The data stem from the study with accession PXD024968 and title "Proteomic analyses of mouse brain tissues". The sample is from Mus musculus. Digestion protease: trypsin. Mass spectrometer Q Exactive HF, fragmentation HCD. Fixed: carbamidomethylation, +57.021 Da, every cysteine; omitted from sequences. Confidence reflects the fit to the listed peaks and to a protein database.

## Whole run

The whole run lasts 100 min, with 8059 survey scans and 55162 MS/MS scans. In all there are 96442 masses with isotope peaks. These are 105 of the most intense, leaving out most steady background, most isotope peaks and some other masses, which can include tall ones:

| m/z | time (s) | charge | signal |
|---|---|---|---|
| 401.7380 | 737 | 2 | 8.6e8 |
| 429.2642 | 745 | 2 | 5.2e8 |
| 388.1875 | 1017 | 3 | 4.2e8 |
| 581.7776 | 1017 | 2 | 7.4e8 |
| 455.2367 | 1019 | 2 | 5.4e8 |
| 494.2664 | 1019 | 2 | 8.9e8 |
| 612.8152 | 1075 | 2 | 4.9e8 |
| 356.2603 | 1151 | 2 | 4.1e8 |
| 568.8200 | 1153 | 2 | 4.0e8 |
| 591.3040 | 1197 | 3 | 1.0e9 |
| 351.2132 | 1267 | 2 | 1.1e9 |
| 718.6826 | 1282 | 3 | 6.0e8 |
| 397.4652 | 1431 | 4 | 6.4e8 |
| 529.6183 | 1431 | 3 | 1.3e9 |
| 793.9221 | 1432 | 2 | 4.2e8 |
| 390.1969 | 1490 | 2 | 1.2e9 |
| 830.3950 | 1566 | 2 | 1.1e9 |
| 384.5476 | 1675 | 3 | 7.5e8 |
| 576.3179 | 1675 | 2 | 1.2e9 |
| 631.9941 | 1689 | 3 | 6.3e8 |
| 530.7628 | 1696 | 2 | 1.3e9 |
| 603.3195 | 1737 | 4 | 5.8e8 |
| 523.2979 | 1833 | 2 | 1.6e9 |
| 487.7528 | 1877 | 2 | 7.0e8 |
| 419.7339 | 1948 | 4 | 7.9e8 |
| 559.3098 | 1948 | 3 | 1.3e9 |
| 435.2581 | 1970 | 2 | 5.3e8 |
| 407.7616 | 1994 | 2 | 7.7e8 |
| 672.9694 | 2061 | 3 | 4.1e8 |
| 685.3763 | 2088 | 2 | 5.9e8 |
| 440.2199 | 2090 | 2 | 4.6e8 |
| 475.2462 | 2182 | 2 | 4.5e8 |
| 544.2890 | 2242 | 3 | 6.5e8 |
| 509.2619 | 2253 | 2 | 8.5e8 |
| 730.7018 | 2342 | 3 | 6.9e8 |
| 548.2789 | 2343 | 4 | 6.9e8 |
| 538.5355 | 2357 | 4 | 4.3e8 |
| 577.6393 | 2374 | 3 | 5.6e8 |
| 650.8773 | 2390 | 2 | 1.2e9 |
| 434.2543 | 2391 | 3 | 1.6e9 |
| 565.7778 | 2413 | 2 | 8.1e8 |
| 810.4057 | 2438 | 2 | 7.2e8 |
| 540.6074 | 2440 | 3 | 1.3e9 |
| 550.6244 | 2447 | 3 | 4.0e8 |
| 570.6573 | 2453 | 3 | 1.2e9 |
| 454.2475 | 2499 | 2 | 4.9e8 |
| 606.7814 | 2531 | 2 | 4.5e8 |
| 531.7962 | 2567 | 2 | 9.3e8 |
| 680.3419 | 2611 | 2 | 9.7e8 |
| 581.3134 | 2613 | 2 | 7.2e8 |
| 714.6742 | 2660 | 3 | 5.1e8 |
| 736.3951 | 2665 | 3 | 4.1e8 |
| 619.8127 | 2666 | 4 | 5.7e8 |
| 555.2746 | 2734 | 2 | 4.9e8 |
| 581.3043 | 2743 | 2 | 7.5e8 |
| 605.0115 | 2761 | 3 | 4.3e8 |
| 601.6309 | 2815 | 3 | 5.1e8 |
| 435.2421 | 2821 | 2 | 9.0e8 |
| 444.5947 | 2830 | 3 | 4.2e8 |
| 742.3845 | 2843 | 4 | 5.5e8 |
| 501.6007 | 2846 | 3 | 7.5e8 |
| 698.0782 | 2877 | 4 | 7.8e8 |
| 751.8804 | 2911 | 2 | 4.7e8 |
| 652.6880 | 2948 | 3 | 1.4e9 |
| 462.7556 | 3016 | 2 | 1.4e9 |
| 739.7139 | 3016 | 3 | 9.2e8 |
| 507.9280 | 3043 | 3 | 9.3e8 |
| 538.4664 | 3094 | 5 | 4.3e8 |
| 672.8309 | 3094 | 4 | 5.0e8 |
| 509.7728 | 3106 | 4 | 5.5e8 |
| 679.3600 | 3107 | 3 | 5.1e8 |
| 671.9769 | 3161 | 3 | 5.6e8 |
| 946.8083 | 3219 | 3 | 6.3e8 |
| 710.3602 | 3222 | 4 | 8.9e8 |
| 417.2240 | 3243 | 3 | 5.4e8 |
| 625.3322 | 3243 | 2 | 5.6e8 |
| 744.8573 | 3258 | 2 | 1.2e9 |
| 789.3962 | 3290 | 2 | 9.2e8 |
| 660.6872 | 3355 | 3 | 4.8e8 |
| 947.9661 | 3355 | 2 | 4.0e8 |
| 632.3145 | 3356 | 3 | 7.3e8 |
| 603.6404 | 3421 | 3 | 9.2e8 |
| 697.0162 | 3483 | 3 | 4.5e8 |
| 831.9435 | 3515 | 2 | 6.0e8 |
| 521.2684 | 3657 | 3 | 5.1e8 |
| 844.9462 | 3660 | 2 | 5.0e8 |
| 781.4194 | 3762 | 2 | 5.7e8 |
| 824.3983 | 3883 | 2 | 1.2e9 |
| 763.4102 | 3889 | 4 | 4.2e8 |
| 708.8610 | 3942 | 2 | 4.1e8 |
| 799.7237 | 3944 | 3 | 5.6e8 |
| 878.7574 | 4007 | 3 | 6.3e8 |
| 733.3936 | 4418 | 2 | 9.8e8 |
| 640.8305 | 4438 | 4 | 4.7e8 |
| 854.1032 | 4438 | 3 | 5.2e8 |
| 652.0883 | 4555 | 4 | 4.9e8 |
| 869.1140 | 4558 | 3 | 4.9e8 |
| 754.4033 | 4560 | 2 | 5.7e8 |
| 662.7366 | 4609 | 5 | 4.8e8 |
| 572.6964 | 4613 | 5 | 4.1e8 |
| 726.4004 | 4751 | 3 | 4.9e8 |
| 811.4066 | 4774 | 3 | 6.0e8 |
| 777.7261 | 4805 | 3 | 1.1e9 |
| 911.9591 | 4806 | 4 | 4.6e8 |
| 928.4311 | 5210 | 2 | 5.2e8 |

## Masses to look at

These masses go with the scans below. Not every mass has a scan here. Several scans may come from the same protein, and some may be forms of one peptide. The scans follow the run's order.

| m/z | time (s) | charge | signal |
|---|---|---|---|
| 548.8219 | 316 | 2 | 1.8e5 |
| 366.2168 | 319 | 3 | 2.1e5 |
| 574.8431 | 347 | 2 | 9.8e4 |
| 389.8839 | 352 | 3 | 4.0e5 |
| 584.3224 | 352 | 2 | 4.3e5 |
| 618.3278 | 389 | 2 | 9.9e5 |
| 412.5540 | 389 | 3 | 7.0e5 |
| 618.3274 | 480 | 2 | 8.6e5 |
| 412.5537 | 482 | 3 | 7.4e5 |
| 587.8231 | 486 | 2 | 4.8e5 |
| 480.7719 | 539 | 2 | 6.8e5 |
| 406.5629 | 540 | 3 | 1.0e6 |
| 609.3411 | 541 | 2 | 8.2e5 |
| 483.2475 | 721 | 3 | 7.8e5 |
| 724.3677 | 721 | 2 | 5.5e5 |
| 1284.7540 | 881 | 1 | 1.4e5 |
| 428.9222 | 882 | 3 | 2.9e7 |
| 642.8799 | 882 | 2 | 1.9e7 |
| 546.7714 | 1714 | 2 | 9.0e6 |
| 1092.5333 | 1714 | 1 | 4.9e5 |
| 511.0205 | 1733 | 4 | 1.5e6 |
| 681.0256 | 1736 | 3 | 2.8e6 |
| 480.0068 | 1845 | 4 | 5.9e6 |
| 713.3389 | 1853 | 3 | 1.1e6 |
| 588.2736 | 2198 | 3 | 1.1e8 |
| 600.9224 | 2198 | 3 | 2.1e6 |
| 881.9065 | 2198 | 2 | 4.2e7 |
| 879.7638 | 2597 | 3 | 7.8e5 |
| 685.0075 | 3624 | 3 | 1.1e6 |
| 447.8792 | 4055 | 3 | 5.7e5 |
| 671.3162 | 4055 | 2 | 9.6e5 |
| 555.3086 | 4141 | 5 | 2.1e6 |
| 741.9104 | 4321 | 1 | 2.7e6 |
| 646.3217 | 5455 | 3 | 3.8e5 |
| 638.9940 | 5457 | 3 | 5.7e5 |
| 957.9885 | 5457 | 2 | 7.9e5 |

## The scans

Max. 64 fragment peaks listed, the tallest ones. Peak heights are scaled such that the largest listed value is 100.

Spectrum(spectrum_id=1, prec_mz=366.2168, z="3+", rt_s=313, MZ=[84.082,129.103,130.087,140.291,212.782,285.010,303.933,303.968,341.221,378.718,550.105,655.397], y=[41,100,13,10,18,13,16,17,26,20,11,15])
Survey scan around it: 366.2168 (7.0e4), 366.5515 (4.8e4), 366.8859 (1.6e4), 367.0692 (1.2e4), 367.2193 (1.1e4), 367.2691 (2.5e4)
Peptide candidates: {"AKETPKTPPK": "weak, 60%", "something unlisted": "weak, 40%"}
Source protein: Triadin (Trdn, E9Q9K5), if the peptide is right
Matched peaks: 84.082: K-NH3 immonium, 129.103: y1-H2O+, 130.087: y1-NH3+, 341.221: y3+, 378.718: b7++

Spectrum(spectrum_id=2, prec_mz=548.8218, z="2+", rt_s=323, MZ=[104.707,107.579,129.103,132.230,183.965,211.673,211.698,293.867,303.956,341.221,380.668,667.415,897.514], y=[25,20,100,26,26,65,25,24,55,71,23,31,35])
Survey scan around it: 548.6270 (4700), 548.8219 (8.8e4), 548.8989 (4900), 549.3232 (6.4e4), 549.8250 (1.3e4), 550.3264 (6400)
Peptide candidates: {"AKETPKTPPK": "strong, 90%"}
Source protein: Triadin (Trdn, E9Q9K5)
Matched peaks: 129.103: y1-H2O+, 341.221: y3+, 667.415: y6+, 897.514: y8+

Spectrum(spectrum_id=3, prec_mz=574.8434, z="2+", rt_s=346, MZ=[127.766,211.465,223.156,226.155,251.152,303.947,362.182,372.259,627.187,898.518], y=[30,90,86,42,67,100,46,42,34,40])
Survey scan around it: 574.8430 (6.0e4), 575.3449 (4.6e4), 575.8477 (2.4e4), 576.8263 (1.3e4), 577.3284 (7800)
Peptide candidates: {"HIEPAKTPKK": "weak, 60%", "something unlisted": "weak, 40%"}
Source protein: Triadin (Trdn, E9Q9K5), if the peptide is right
Matched peaks: 223.156: a2+, 226.155: PK internal, 251.152: b2+, 362.182: b3-H2O+, 372.259: y3+, 898.518: y8+

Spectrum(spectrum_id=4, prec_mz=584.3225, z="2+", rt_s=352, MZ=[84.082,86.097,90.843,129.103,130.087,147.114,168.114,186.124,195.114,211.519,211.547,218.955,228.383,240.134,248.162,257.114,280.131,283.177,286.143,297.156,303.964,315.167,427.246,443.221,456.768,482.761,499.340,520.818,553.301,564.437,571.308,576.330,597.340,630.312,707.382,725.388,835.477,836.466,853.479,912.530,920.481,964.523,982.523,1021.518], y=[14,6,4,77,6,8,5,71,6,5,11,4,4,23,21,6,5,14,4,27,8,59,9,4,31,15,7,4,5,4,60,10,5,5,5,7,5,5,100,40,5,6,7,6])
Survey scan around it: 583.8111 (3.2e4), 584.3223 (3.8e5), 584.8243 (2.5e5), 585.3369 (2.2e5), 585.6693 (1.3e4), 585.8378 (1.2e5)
Peptide candidates: {"GKEPGKPPETK": "very strong, 99%"}
Source protein: Triadin (Trdn, E9Q9K5)
Matched peaks: 84.082: K-NH3 immonium, 129.103: y1-H2O+, 130.087: y1-NH3+, 147.114: y1+, 168.114: b2-H2O+, 186.124: b2+, 195.114: PP internal, 248.162: y2+, 283.177: PGK internal, 297.156: b3-H2O+, 315.167: b3+, 427.246: y8++, 482.761: y9-H2O++, 553.301: y5-H2O+, 571.308: y5+, 597.340: b6+, 835.477: y8-H2O+, 836.466: y8-NH3+, 853.479: y8+, 920.481: b9+, 964.523: y9-H2O+, 982.523: y9+, 1021.518: b10+

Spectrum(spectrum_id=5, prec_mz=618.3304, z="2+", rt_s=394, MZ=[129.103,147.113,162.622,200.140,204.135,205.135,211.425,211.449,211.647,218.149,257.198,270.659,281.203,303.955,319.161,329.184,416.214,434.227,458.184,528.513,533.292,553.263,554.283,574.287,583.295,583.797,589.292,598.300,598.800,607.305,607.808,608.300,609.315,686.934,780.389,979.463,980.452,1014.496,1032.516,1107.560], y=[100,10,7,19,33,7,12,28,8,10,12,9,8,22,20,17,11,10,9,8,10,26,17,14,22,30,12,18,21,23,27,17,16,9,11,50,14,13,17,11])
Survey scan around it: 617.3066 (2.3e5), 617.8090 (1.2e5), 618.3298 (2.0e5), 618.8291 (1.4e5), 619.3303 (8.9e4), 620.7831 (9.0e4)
Peptide candidates: {"KKSEETTIDGK": "very strong, 99%"}
Source protein: Triadin (Trdn, E9Q9K5)
Matched peaks: 129.103: y1-H2O+, 147.113: y1+, 204.135: y2+, 257.198: b2+, 319.161: y3+, 533.292: y5+, 554.283: y10++, 979.463: y9+, 1032.516: b9+, 1107.560: y10+

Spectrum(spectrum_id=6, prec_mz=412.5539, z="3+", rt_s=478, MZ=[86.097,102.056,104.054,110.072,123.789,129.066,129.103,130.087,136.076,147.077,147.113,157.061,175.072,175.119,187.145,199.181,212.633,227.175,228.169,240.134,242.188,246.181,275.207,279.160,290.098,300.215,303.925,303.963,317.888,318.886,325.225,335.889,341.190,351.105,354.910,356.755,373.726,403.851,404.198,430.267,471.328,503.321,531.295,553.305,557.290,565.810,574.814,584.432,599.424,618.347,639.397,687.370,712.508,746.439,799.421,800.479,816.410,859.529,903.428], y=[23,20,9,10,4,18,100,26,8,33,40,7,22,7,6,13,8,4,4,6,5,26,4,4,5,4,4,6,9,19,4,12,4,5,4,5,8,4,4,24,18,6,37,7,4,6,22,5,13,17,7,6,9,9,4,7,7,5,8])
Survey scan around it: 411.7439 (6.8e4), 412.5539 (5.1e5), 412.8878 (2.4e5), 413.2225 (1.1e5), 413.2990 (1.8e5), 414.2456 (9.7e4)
Peptide candidates: {"SSSDLKDKEVK": "very strong, 99%"}
Source protein: Triadin (Trdn, E9Q9K5)
Matched peaks: 86.097: L/I immonium, 102.056: E immonium, 129.103: y1-H2O+, 130.087: y1-NH3+, 147.077: a2+, 147.113: y1+, 157.061: b2-H2O+, 175.072: b2+, 228.169: y2-H2O+, 242.188: LK internal, 246.181: y2+, 290.098: SSD internal, 373.726: y6++, 430.267: y7++, 503.321: y4+, 531.295: y9++, 565.810: y10-H2O++, 574.814: y10++, 618.347: y5+, 746.439: y6+, 859.529: y7+

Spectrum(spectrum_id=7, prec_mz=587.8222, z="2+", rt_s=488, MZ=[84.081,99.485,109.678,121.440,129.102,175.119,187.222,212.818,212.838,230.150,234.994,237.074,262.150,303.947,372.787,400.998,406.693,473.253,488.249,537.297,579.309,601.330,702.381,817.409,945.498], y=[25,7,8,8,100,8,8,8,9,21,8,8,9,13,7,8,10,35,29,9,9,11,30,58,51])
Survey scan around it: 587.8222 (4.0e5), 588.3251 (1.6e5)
Peptide candidates: {"TKKDTLPESR": "strong, 90%"}
Source protein: Complement C3 (C3, P01027)
Matched peaks: 84.081: K-NH3 immonium, 175.119: y1+, 230.150: b2+, 262.150: y2+, 473.253: y8++, 488.249: y4+, 537.297: y9++, 579.309: precursor-NH3++, 601.330: y5+, 702.381: y6+, 817.409: y7+, 945.498: y8+

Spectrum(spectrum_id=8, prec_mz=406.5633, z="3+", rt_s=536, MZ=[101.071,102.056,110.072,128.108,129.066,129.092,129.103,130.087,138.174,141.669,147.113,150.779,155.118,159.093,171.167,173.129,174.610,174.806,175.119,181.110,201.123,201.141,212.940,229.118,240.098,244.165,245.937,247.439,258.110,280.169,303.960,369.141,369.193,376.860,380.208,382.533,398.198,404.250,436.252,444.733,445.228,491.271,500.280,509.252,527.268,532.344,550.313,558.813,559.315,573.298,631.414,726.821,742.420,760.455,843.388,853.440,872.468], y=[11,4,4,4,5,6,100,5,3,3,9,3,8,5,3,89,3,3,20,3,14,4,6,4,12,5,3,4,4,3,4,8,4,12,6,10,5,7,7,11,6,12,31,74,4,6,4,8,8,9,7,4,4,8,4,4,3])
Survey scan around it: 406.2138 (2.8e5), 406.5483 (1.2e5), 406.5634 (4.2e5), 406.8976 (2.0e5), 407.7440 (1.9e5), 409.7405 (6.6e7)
Peptide candidates: {"TVEQEVKKEK": "very strong, 99%"}
Source protein: Triadin (Trdn, E9Q9K5)
Matched peaks: 101.071: Q immonium, 102.056: E immonium, 129.103: y1-H2O+, 130.087: y1-NH3+, 147.113: y1+, 173.129: a2+, 201.123: b2+, 404.250: y3+, 436.252: y7-NH3++, 500.280: y8-H2O++, 532.344: y4+, 558.813: y9++, 559.315: y9++ iso1, 631.414: y5+, 760.455: y6+

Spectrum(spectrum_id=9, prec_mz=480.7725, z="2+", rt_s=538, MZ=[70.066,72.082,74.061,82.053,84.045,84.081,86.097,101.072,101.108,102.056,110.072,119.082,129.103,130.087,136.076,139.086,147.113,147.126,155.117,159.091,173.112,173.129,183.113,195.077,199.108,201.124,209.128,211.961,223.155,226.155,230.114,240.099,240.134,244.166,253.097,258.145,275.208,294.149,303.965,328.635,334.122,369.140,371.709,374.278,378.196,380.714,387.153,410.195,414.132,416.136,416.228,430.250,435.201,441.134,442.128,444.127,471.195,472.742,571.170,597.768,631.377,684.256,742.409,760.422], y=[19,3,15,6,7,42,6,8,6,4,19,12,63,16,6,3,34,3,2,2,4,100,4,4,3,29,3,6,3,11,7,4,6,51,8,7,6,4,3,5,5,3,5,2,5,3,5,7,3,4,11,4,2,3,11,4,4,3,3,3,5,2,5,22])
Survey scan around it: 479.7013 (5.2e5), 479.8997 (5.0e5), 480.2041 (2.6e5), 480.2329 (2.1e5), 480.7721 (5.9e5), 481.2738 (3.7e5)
Against scan 8, this peptide measures about 257.14 Da lighter. The peaks in common include scan 8's b2+ and y1+. Shifted by that mass, divided by the ion's charge: scan 8's y4+ to 275.208 (y2+ here), y5+ to 374.278 (y3+ here), y9++ to 430.250 (y7++ here).
Peptide candidates: {"TVEQEVKK": "very strong, 99%"}
Source protein: Triadin (Trdn, E9Q9K5)
Matched peaks: 72.082: V immonium, 74.061: a1+, 84.045: E-H2O immonium, 84.081: K-NH3 immonium, 101.072: Q immonium, 101.108: K immonium, 102.056: E immonium, 129.103: y1-H2O+, 130.087: y1-NH3+, 147.113: y1+, 173.129: a2+, 183.113: b2-H2O+, 201.124: b2+, 275.208: y2+, 369.140: EQE-H2O internal, 371.709: y6-H2O++, 374.278: y3+, 380.714: y6++, 387.153: EQE internal, 430.250: y7++, 631.377: y5+, 742.409: y6-H2O+, 760.422: y6+

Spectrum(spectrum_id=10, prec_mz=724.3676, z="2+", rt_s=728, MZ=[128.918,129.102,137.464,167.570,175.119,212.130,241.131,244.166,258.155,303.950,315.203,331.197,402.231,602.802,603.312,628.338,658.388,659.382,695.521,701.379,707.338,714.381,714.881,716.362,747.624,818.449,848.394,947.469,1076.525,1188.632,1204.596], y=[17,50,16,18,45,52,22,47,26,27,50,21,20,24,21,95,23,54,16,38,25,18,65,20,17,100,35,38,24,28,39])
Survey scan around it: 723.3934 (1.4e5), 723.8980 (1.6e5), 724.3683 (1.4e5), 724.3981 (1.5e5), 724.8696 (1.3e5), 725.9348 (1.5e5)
Peptide candidates: {"KDKEVTDDVSSPK": "very strong, 99%"}
Source protein: Triadin (Trdn, E9Q9K5)
Matched peaks: 129.102: y1-H2O+, 244.166: y2+, 331.197: y3+, 602.802: y11++, 701.379: b6+, 848.394: y8+, 947.469: y9+, 1076.525: y10+, 1204.596: y11+

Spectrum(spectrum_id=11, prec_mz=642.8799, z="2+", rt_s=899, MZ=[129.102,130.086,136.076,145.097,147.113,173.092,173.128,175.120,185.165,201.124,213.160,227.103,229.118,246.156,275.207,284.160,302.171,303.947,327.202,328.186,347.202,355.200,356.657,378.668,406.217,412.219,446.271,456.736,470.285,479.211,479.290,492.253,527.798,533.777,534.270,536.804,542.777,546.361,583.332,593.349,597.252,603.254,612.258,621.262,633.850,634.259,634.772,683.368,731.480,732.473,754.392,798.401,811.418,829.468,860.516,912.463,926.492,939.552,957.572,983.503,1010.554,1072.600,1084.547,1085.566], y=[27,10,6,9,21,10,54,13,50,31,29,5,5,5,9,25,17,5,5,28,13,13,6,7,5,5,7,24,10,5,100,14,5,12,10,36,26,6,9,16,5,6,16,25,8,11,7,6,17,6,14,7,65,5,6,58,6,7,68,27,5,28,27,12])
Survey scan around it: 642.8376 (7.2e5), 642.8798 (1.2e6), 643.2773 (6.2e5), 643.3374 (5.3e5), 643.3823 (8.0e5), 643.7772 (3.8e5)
Peptide candidates: {"VLDPEGKGTIKK": "very strong, 99%"}
Source protein: Myosin regulatory light chain 11 (Myl11, P97457)
Matched peaks: 129.102: y1-H2O+, 130.086: y1-NH3+, 147.113: y1+, 185.165: a2+, 213.160: b2+, 275.207: y2+, 328.186: b3+, 412.219: PEGK internal, 470.285: y9-H2O++, 479.290: y9++, 527.798: y10-H2O++, 536.804: y10++, 546.361: y5+, 593.349: y11++, 731.480: y7+, 860.516: y8+, 957.572: y9+, 1010.554: b10+, 1072.600: y10+
Probable co-eluting peptide: SLTATGGNHVTAR (2+), giving 175.120: y1+, 201.124: b2+, 246.156: y2+, 302.171: b3+, 347.202: y3+, 446.271: y4+, 583.332: y5+, 754.392: y7+, 811.418: y8+, 912.463: y9+, 983.503: y10+, 1084.547: y11+

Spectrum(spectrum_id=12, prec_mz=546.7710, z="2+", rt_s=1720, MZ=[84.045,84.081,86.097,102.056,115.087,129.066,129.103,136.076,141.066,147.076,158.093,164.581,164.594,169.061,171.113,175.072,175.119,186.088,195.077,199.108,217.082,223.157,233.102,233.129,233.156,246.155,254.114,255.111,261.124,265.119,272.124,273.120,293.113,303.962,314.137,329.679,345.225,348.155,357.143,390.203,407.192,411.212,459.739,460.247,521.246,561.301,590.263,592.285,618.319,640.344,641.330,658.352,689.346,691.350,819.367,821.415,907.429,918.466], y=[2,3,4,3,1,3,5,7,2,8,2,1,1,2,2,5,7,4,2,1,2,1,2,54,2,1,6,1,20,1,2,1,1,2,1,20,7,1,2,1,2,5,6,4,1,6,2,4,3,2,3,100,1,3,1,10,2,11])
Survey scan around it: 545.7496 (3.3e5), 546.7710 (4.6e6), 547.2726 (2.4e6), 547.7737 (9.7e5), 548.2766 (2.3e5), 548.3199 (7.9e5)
Peptide candidates: {"SSPYPTDVAR": "very strong, 99%"}
Source protein: 2-oxoglutarate dehydrogenase complex component E1 (Ogdh, Q60597)
Matched peaks: 136.076: Y immonium, 147.076: a2+, 158.093: y1-NH3+, 171.113: VA internal, 175.072: b2+, 175.119: y1+, 199.108: PT internal, 217.082: TD internal, 233.129: PY-CO internal, 246.155: y2+, 254.114: b3-H2O+, 261.124: PY internal, 272.124: b3+, 314.137: PTD internal, 329.679: y6++, 345.225: y3+, 348.155: SPY internal, 411.212: y7++, 459.739: y8++, 460.247: y4+, 561.301: y5+, 640.344: y6-H2O+, 641.330: y6-NH3+, 658.352: y6+, 821.415: y7+, 918.466: y8+

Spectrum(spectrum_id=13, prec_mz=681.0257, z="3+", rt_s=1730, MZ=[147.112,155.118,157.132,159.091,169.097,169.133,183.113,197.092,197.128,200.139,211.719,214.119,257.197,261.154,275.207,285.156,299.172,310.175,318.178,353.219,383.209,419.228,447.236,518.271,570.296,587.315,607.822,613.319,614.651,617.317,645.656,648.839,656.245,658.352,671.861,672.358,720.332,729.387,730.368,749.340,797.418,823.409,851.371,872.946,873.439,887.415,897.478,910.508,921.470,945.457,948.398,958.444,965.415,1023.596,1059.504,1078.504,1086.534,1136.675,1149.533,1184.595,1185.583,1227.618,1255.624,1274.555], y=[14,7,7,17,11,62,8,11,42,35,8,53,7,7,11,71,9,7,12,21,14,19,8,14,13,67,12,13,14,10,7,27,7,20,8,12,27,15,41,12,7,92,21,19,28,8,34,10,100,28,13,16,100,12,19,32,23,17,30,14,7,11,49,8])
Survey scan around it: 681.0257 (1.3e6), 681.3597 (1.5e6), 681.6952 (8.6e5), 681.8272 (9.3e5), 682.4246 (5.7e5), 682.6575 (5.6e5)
Peptide candidates: {"AKPVWYAGRDPAAAPATGNK": "very strong, 99%"}
Source protein: 2-oxoglutarate dehydrogenase complex component E1 (Ogdh, Q60597)
Matched peaks: 147.112: y1+, 159.091: W immonium, 169.097: PA internal, 169.133: PV-CO internal, 183.113: b2-NH3+, 197.128: PV internal, 200.139: b2+, 261.154: y2+, 285.156: y6-H2O++, 318.178: y3+, 383.209: PVW internal, 419.228: y4+, 587.315: y6+, 613.319: y13++, 614.651: y18+++, 648.839: y14++, 658.352: y7+, 729.387: y8+, 730.368: y15++, 823.409: y16++, 872.946: y17++, 897.478: y10+, 921.470: y18++
Probable co-eluting peptide: VNAINMSDAHYK (2+), giving 214.119: b2+, 310.175: y2+, 447.236: y3+, 518.271: y4+, 720.332: y6+, 851.371: y7+, 965.415: y8+, 1078.504: y9+, 1149.533: y10+

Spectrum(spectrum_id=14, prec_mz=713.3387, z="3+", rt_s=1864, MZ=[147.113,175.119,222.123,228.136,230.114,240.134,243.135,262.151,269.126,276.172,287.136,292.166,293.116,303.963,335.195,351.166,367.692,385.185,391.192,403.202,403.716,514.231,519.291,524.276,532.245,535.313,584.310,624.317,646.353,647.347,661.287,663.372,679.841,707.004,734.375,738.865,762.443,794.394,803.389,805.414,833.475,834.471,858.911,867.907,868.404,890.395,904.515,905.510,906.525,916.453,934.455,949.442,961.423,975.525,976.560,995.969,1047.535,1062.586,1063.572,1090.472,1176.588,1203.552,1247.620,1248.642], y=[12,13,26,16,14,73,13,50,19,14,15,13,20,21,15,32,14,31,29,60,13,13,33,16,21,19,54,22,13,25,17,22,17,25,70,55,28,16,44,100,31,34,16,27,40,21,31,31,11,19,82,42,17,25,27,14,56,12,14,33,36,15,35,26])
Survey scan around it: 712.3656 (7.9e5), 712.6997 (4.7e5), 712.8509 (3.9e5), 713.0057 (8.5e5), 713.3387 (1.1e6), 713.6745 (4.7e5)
Peptide candidates: no confident match
Seems to contain ions of: TGQEYKPGNPSAAAVQTVSTK (3+), giving 147.113: y1+, 287.136: b3+, 335.195: y3+, 833.475: y8+, 904.515: y9+, 1062.586: y11+

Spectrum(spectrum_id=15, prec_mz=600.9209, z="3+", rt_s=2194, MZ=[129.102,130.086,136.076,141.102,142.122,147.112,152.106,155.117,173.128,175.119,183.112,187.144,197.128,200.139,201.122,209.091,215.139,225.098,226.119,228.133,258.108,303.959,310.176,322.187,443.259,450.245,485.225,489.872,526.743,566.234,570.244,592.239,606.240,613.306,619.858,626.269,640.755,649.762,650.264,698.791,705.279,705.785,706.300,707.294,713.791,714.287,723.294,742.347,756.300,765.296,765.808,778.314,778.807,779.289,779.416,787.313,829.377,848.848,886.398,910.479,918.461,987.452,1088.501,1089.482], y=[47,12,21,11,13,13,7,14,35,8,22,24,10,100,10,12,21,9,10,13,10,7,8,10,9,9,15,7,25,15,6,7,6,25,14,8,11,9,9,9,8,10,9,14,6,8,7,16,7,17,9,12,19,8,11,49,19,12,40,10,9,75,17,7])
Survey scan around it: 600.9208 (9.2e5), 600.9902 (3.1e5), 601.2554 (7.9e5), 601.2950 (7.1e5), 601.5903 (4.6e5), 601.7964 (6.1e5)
Peptide candidates: not identified

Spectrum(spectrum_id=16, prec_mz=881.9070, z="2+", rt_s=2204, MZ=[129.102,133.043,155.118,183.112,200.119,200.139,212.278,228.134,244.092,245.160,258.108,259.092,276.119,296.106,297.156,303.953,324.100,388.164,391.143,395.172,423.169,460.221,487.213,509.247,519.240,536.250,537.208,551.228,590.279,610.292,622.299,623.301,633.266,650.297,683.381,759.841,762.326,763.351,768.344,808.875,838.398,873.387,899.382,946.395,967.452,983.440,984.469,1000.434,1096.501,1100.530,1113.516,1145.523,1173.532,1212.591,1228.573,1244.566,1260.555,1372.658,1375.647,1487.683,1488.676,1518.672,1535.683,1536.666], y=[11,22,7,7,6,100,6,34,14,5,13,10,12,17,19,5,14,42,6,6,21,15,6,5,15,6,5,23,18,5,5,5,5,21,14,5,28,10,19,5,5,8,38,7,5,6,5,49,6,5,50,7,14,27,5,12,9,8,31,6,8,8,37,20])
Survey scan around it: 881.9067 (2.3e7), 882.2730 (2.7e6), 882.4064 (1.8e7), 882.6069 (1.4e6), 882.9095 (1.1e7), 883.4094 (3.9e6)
Peptide candidates: {"NICYVITHGDAKDQE": "very strong, 99%"}
Source protein: Myosin regulatory light chain 11 (Myl11, P97457)
Matched peaks: 133.043: C(cam) immonium, 200.139: a2+, 228.134: b2+, 244.092: DQ internal, 258.108: y2-H2O+, 259.092: y2-NH3+, 276.119: y2+, 296.106: CY-CO internal, 324.100: CY internal, 388.164: b3+, 391.143: y3+, 423.169: CYV internal, 519.240: y4+, 536.250: ICYV internal, 551.228: b4+, 590.279: y5+, 622.299: a5+, 633.266: b5-NH3+, 650.297: b5+, 762.326: y7+, 768.344: y13++, 873.387: precursor-NH3++, 899.382: y8+, 984.469: b8-NH3+, 1000.434: y9+, 1096.501: y10-NH3+, 1113.516: y10+, 1173.532: b10+, 1212.591: y11+, 1244.566: b11+, 1372.658: b12+, 1375.647: y12+, 1487.683: b13+, 1488.676: b13+ iso1, 1535.683: y13+

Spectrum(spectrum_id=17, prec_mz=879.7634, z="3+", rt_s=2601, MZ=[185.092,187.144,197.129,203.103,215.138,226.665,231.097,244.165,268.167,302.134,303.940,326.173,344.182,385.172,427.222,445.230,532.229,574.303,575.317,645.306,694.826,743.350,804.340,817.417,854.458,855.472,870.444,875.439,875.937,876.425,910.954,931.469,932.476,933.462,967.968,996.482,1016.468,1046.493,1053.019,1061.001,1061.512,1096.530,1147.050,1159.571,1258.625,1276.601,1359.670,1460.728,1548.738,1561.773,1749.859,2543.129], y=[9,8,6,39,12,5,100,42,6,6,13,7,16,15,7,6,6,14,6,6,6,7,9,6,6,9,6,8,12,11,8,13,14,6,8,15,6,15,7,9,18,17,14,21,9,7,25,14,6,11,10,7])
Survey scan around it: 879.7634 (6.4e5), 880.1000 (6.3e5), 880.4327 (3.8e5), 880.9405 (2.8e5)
Peptide candidates: {"TEITAEGNASTTTTVIDNKN[+0.9840]GCIPK at M+1": "strong, 90%"}
Source protein: Triadin (Trdn, E9Q9K5)
Matched peaks: 187.144: IT-CO internal, 197.129: IT-H2O internal, 203.103: a2+, 215.138: IT internal, 231.097: b2+, 244.165: y2+, 302.134: TAE internal, 326.173: b3-H2O+, 344.182: b3+, 427.222: b4-H2O+, 445.230: b4+, 574.303: y5+, 645.306: b6+, 817.417: y7+, 875.439: y16++, 875.937: y16++ iso1, 910.954: y17++, 931.469: y8+, 932.476: y8+ iso1, 967.968: y18++, 996.482: y19++, 1046.493: y9+, 1061.001: y20++, 1061.512: y20++ iso1, 1096.530: y21++, 1147.050: y22++, 1159.571: y10+, 1258.625: y11+, 1359.670: y12+, 1460.728: y13+, 1561.773: y14+, 1749.859: y16+

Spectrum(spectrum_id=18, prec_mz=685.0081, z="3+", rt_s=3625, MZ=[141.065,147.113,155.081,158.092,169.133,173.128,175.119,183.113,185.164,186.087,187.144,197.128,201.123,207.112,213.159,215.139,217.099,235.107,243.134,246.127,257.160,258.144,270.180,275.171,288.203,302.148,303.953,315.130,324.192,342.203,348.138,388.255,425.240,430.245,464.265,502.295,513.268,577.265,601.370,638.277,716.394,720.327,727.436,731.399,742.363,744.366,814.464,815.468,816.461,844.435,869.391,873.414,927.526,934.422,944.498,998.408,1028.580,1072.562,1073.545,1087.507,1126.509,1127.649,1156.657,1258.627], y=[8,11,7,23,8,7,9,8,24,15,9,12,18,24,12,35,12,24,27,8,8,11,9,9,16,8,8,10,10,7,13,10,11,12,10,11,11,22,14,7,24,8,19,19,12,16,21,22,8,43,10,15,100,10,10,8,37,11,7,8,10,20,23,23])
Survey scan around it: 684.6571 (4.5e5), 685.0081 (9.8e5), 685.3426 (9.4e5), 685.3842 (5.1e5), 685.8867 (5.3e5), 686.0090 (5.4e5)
Peptide candidates: {"FSMPGFKGEGAEVDVNLQK": "very strong, 99%"}
Source protein: AHNAK nucleoprotein (Ahnak, E9Q616)
Matched peaks: 147.113: y1+, 207.112: a2+, 217.099: b2-H2O+, 235.107: b2+, 257.160: y2-H2O+, 258.144: y2-NH3+, 275.171: y2+, 302.148: PGF internal, 315.130: GEGA internal, 348.138: b3-H2O+, 388.255: y3+, 430.245: PGFK internal, 502.295: y4+, 601.370: y5+, 716.394: y6+, 815.468: y7+, 844.435: y16++, 944.498: y8+, 1072.562: y10+, 1258.627: y12+
Probable co-eluting peptide: VLGATLSPELIQK (2+), giving 213.159: b2+, 270.180: b3+, 727.436: y6+, 814.464: y7+, 1156.657: y11+

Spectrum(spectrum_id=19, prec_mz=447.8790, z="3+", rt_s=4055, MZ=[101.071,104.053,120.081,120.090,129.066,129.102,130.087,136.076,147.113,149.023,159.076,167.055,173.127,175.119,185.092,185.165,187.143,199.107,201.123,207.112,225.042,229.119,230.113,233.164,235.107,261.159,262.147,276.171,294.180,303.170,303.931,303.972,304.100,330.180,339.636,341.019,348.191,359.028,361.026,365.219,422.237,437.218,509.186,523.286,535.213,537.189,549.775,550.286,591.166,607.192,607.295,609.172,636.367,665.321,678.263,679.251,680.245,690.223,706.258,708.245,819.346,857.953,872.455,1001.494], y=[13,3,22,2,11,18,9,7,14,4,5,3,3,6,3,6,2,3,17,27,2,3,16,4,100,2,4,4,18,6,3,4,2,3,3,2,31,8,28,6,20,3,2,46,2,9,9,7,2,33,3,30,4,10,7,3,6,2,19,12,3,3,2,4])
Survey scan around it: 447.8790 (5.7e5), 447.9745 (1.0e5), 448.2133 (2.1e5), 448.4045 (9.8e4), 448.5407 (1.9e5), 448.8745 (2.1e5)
Peptide candidates: {"GADPEDVITGAFK plus a sodium ion in place of a proton (+21.982 Da), site not determined": "strong, 90%"}
Source protein: Myosin regulatory light chain 11 (Myl11, P97457)
Matched peaks: 101.071: a2+, 120.081: F immonium, 129.066: b2+, 129.102: y1-H2O+, 130.087: y1-NH3+, 147.113: y1+, 159.076: TG internal, 230.113: TGA internal, 262.147: y5++, 276.171: y2-H2O+, 294.180: y2+, 348.191: y3-NH3+, 365.219: y3+, 422.237: y4+, 523.286: y5+, 549.775: y10++, 607.192: b6+, 607.295: y11++, 636.367: y6+, 706.258: b7+, 819.346: b8+, 872.455: y8+, 1001.494: y9+

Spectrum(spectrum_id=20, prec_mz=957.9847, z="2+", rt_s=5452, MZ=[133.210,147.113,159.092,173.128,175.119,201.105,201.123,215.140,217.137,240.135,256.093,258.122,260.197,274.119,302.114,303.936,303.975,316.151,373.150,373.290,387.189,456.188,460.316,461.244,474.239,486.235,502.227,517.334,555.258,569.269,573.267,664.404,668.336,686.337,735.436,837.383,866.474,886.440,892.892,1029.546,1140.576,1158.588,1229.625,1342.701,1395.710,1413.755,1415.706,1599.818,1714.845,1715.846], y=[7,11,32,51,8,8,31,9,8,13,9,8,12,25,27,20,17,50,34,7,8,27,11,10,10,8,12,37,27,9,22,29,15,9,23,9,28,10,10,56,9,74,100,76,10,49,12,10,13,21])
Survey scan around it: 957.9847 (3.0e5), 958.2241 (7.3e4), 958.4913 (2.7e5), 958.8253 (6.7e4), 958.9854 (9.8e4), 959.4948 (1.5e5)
Peptide candidates: {"TVDWALAEYMAFGSLLK": "very strong, 99%"}
Source protein: 2-oxoglutarate dehydrogenase complex component E1 (Ogdh, Q60597)
Matched peaks: 147.113: y1+, 159.092: W immonium, 173.128: a2+, 201.123: b2+, 258.122: WA internal, 260.197: y2+, 274.119: DW-CO internal, 302.114: DW internal, 316.151: b3+, 373.150: DWA internal, 460.316: y4+, 474.239: a4+, 486.235: DWAL internal, 502.227: b4+, 517.334: y5+, 555.258: b5-H2O+, 573.267: b5+, 664.404: y6+, 668.336: b6-H2O+, 735.436: y7+, 866.474: y8+, 886.440: b8+, 1029.546: y9+, 1140.576: y10-H2O+, 1158.588: y10+, 1229.625: y11+, 1342.701: y12+, 1413.755: y13+, 1599.818: y14+, 1714.845: y15+, 1715.846: y15+ iso1

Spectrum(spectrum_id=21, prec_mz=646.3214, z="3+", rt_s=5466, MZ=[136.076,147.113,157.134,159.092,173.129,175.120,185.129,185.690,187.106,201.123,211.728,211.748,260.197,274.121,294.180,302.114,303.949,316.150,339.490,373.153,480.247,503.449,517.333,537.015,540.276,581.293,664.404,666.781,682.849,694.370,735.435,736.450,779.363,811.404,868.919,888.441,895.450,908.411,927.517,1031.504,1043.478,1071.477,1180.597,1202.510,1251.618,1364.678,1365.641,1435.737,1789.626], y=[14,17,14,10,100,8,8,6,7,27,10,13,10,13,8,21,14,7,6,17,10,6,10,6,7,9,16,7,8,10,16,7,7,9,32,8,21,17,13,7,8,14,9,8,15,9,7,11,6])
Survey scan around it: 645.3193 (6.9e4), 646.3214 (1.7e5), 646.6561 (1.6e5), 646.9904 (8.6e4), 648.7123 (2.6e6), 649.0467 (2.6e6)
Against scan 20, the neutral mass is about 21.99 Da heavier. The peaks in common include scan 20's b2+, b3+, y1+, y2+, y5+, y6+ and y7+. Shifted by that mass: that scan's b8+ to 908.411, y11+ to 1251.618, y12+ to 1364.678, y13+ to 1435.737.
Peptide candidates: {"TVDWALAEYMAFGSLLK with a sodium ion in place of a proton (+21.982 Da) (unlocalised)": "strong, 90%"}
Source protein: 2-oxoglutarate dehydrogenase complex component E1 (Ogdh, Q60597)
Matched peaks: 136.076: Y immonium, 147.113: y1+, 157.134: AL-CO internal, 159.092: W immonium, 173.129: a2+, 185.129: AL internal, 201.123: b2+, 260.197: y2+, 274.121: DW-CO internal, 302.114: DW internal, 316.150: b3+, 373.153: DWA internal, 517.333: y5+, 664.404: y6+, 682.849: y12++, 735.435: y7+, 811.404: y14++, 868.919: y15++, 908.411: b8+, 1043.478: a9+, 1071.477: b9+, 1202.510: b10+, 1251.618: y11+, 1364.678: y12+, 1435.737: y13+

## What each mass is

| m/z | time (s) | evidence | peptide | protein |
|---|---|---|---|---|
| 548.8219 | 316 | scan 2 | AKETPKTPPK | Trdn |
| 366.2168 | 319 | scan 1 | AKETPKTPPK (uncertain) | Trdn, if the peptide is right |
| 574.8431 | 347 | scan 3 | HIEPAKTPKK (uncertain) | Trdn, if the peptide is right |
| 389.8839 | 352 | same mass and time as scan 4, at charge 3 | GKEPGKPPETK | Trdn |
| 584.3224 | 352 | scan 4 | GKEPGKPPETK | Trdn |
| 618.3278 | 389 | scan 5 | KKSEETTIDGK | Trdn |
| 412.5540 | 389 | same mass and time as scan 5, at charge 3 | KKSEETTIDGK | Trdn |
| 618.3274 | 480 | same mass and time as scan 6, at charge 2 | SSSDLKDKEVK | Trdn |
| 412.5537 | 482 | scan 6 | SSSDLKDKEVK | Trdn |
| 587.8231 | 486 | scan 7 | TKKDTLPESR | C3 |
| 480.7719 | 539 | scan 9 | TVEQEVKK | Trdn |
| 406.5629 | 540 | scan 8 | TVEQEVKKEK | Trdn |
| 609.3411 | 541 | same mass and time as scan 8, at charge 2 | TVEQEVKKEK | Trdn |
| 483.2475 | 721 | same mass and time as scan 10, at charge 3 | KDKEVTDDVSSPK | Trdn |
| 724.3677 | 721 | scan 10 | KDKEVTDDVSSPK | Trdn |
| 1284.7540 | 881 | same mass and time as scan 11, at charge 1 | VLDPEGKGTIKK | Myl11 |
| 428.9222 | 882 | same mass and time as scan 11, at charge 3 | VLDPEGKGTIKK | Myl11 |
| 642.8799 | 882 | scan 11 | VLDPEGKGTIKK | Myl11 |
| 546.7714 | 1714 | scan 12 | SSPYPTDVAR | Ogdh |
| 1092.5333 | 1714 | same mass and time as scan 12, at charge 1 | SSPYPTDVAR | Ogdh |
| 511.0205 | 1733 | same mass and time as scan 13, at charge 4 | AKPVWYAGRDPAAAPATGNK | Ogdh |
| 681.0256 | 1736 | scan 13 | AKPVWYAGRDPAAAPATGNK | Ogdh |
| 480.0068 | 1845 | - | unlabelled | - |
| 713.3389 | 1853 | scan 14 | unlabelled | - |
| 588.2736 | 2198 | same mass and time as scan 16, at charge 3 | NICYVITHGDAKDQE | Myl11 |
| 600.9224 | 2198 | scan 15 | unlabelled | - |
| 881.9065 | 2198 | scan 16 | NICYVITHGDAKDQE | Myl11 |
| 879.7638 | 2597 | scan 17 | TEITAEGNASTTTTVIDNKN[+0.9840]GCIPK at M+1 | Trdn |
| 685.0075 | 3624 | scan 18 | FSMPGFKGEGAEVDVNLQK | Ahnak |
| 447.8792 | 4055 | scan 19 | GADPEDVITGAFK with a sodium ion in place of a proton (+21.982 Da); the site is not settled | Myl11 |
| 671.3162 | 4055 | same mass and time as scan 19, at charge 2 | GADPEDVITGAFK and a sodium ion in place of a proton (+21.982 Da), position not fixed by the fragments | Myl11 |
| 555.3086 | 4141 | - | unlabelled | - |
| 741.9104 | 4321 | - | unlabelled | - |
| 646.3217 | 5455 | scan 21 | TVDWALAEYMAFGSLLK, carrying a sodium ion in place of a proton (+21.982 Da) at an undetermined site | Ogdh |
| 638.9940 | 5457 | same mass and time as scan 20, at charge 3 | TVDWALAEYMAFGSLLK | Ogdh |
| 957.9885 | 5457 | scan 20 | TVDWALAEYMAFGSLLK | Ogdh |

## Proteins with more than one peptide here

- Scans 2, 4, 5, 6, 8, 9, 10 and 17: 8 peptides of Triadin (Trdn, E9Q9K5). These scans cover residues 2-26, 237-246, 333-354, 446-455, 459-469 and 632-644 of its 693 residues. Scans 1 and 3 may belong here too.
- Scans 11, 16 and 19: 3 peptides of Myosin regulatory light chain 11 (Myl11, P97457). These scans cover residues 93-117 and 155-169 of its 169 residues.
- Scans 12, 13, 20 and 21: 3 peptides of 2-oxoglutarate dehydrogenase complex component E1 (Ogdh, Q60597). These scans cover residues 457-466, 650-666 and 980-999 of its 1023 residues.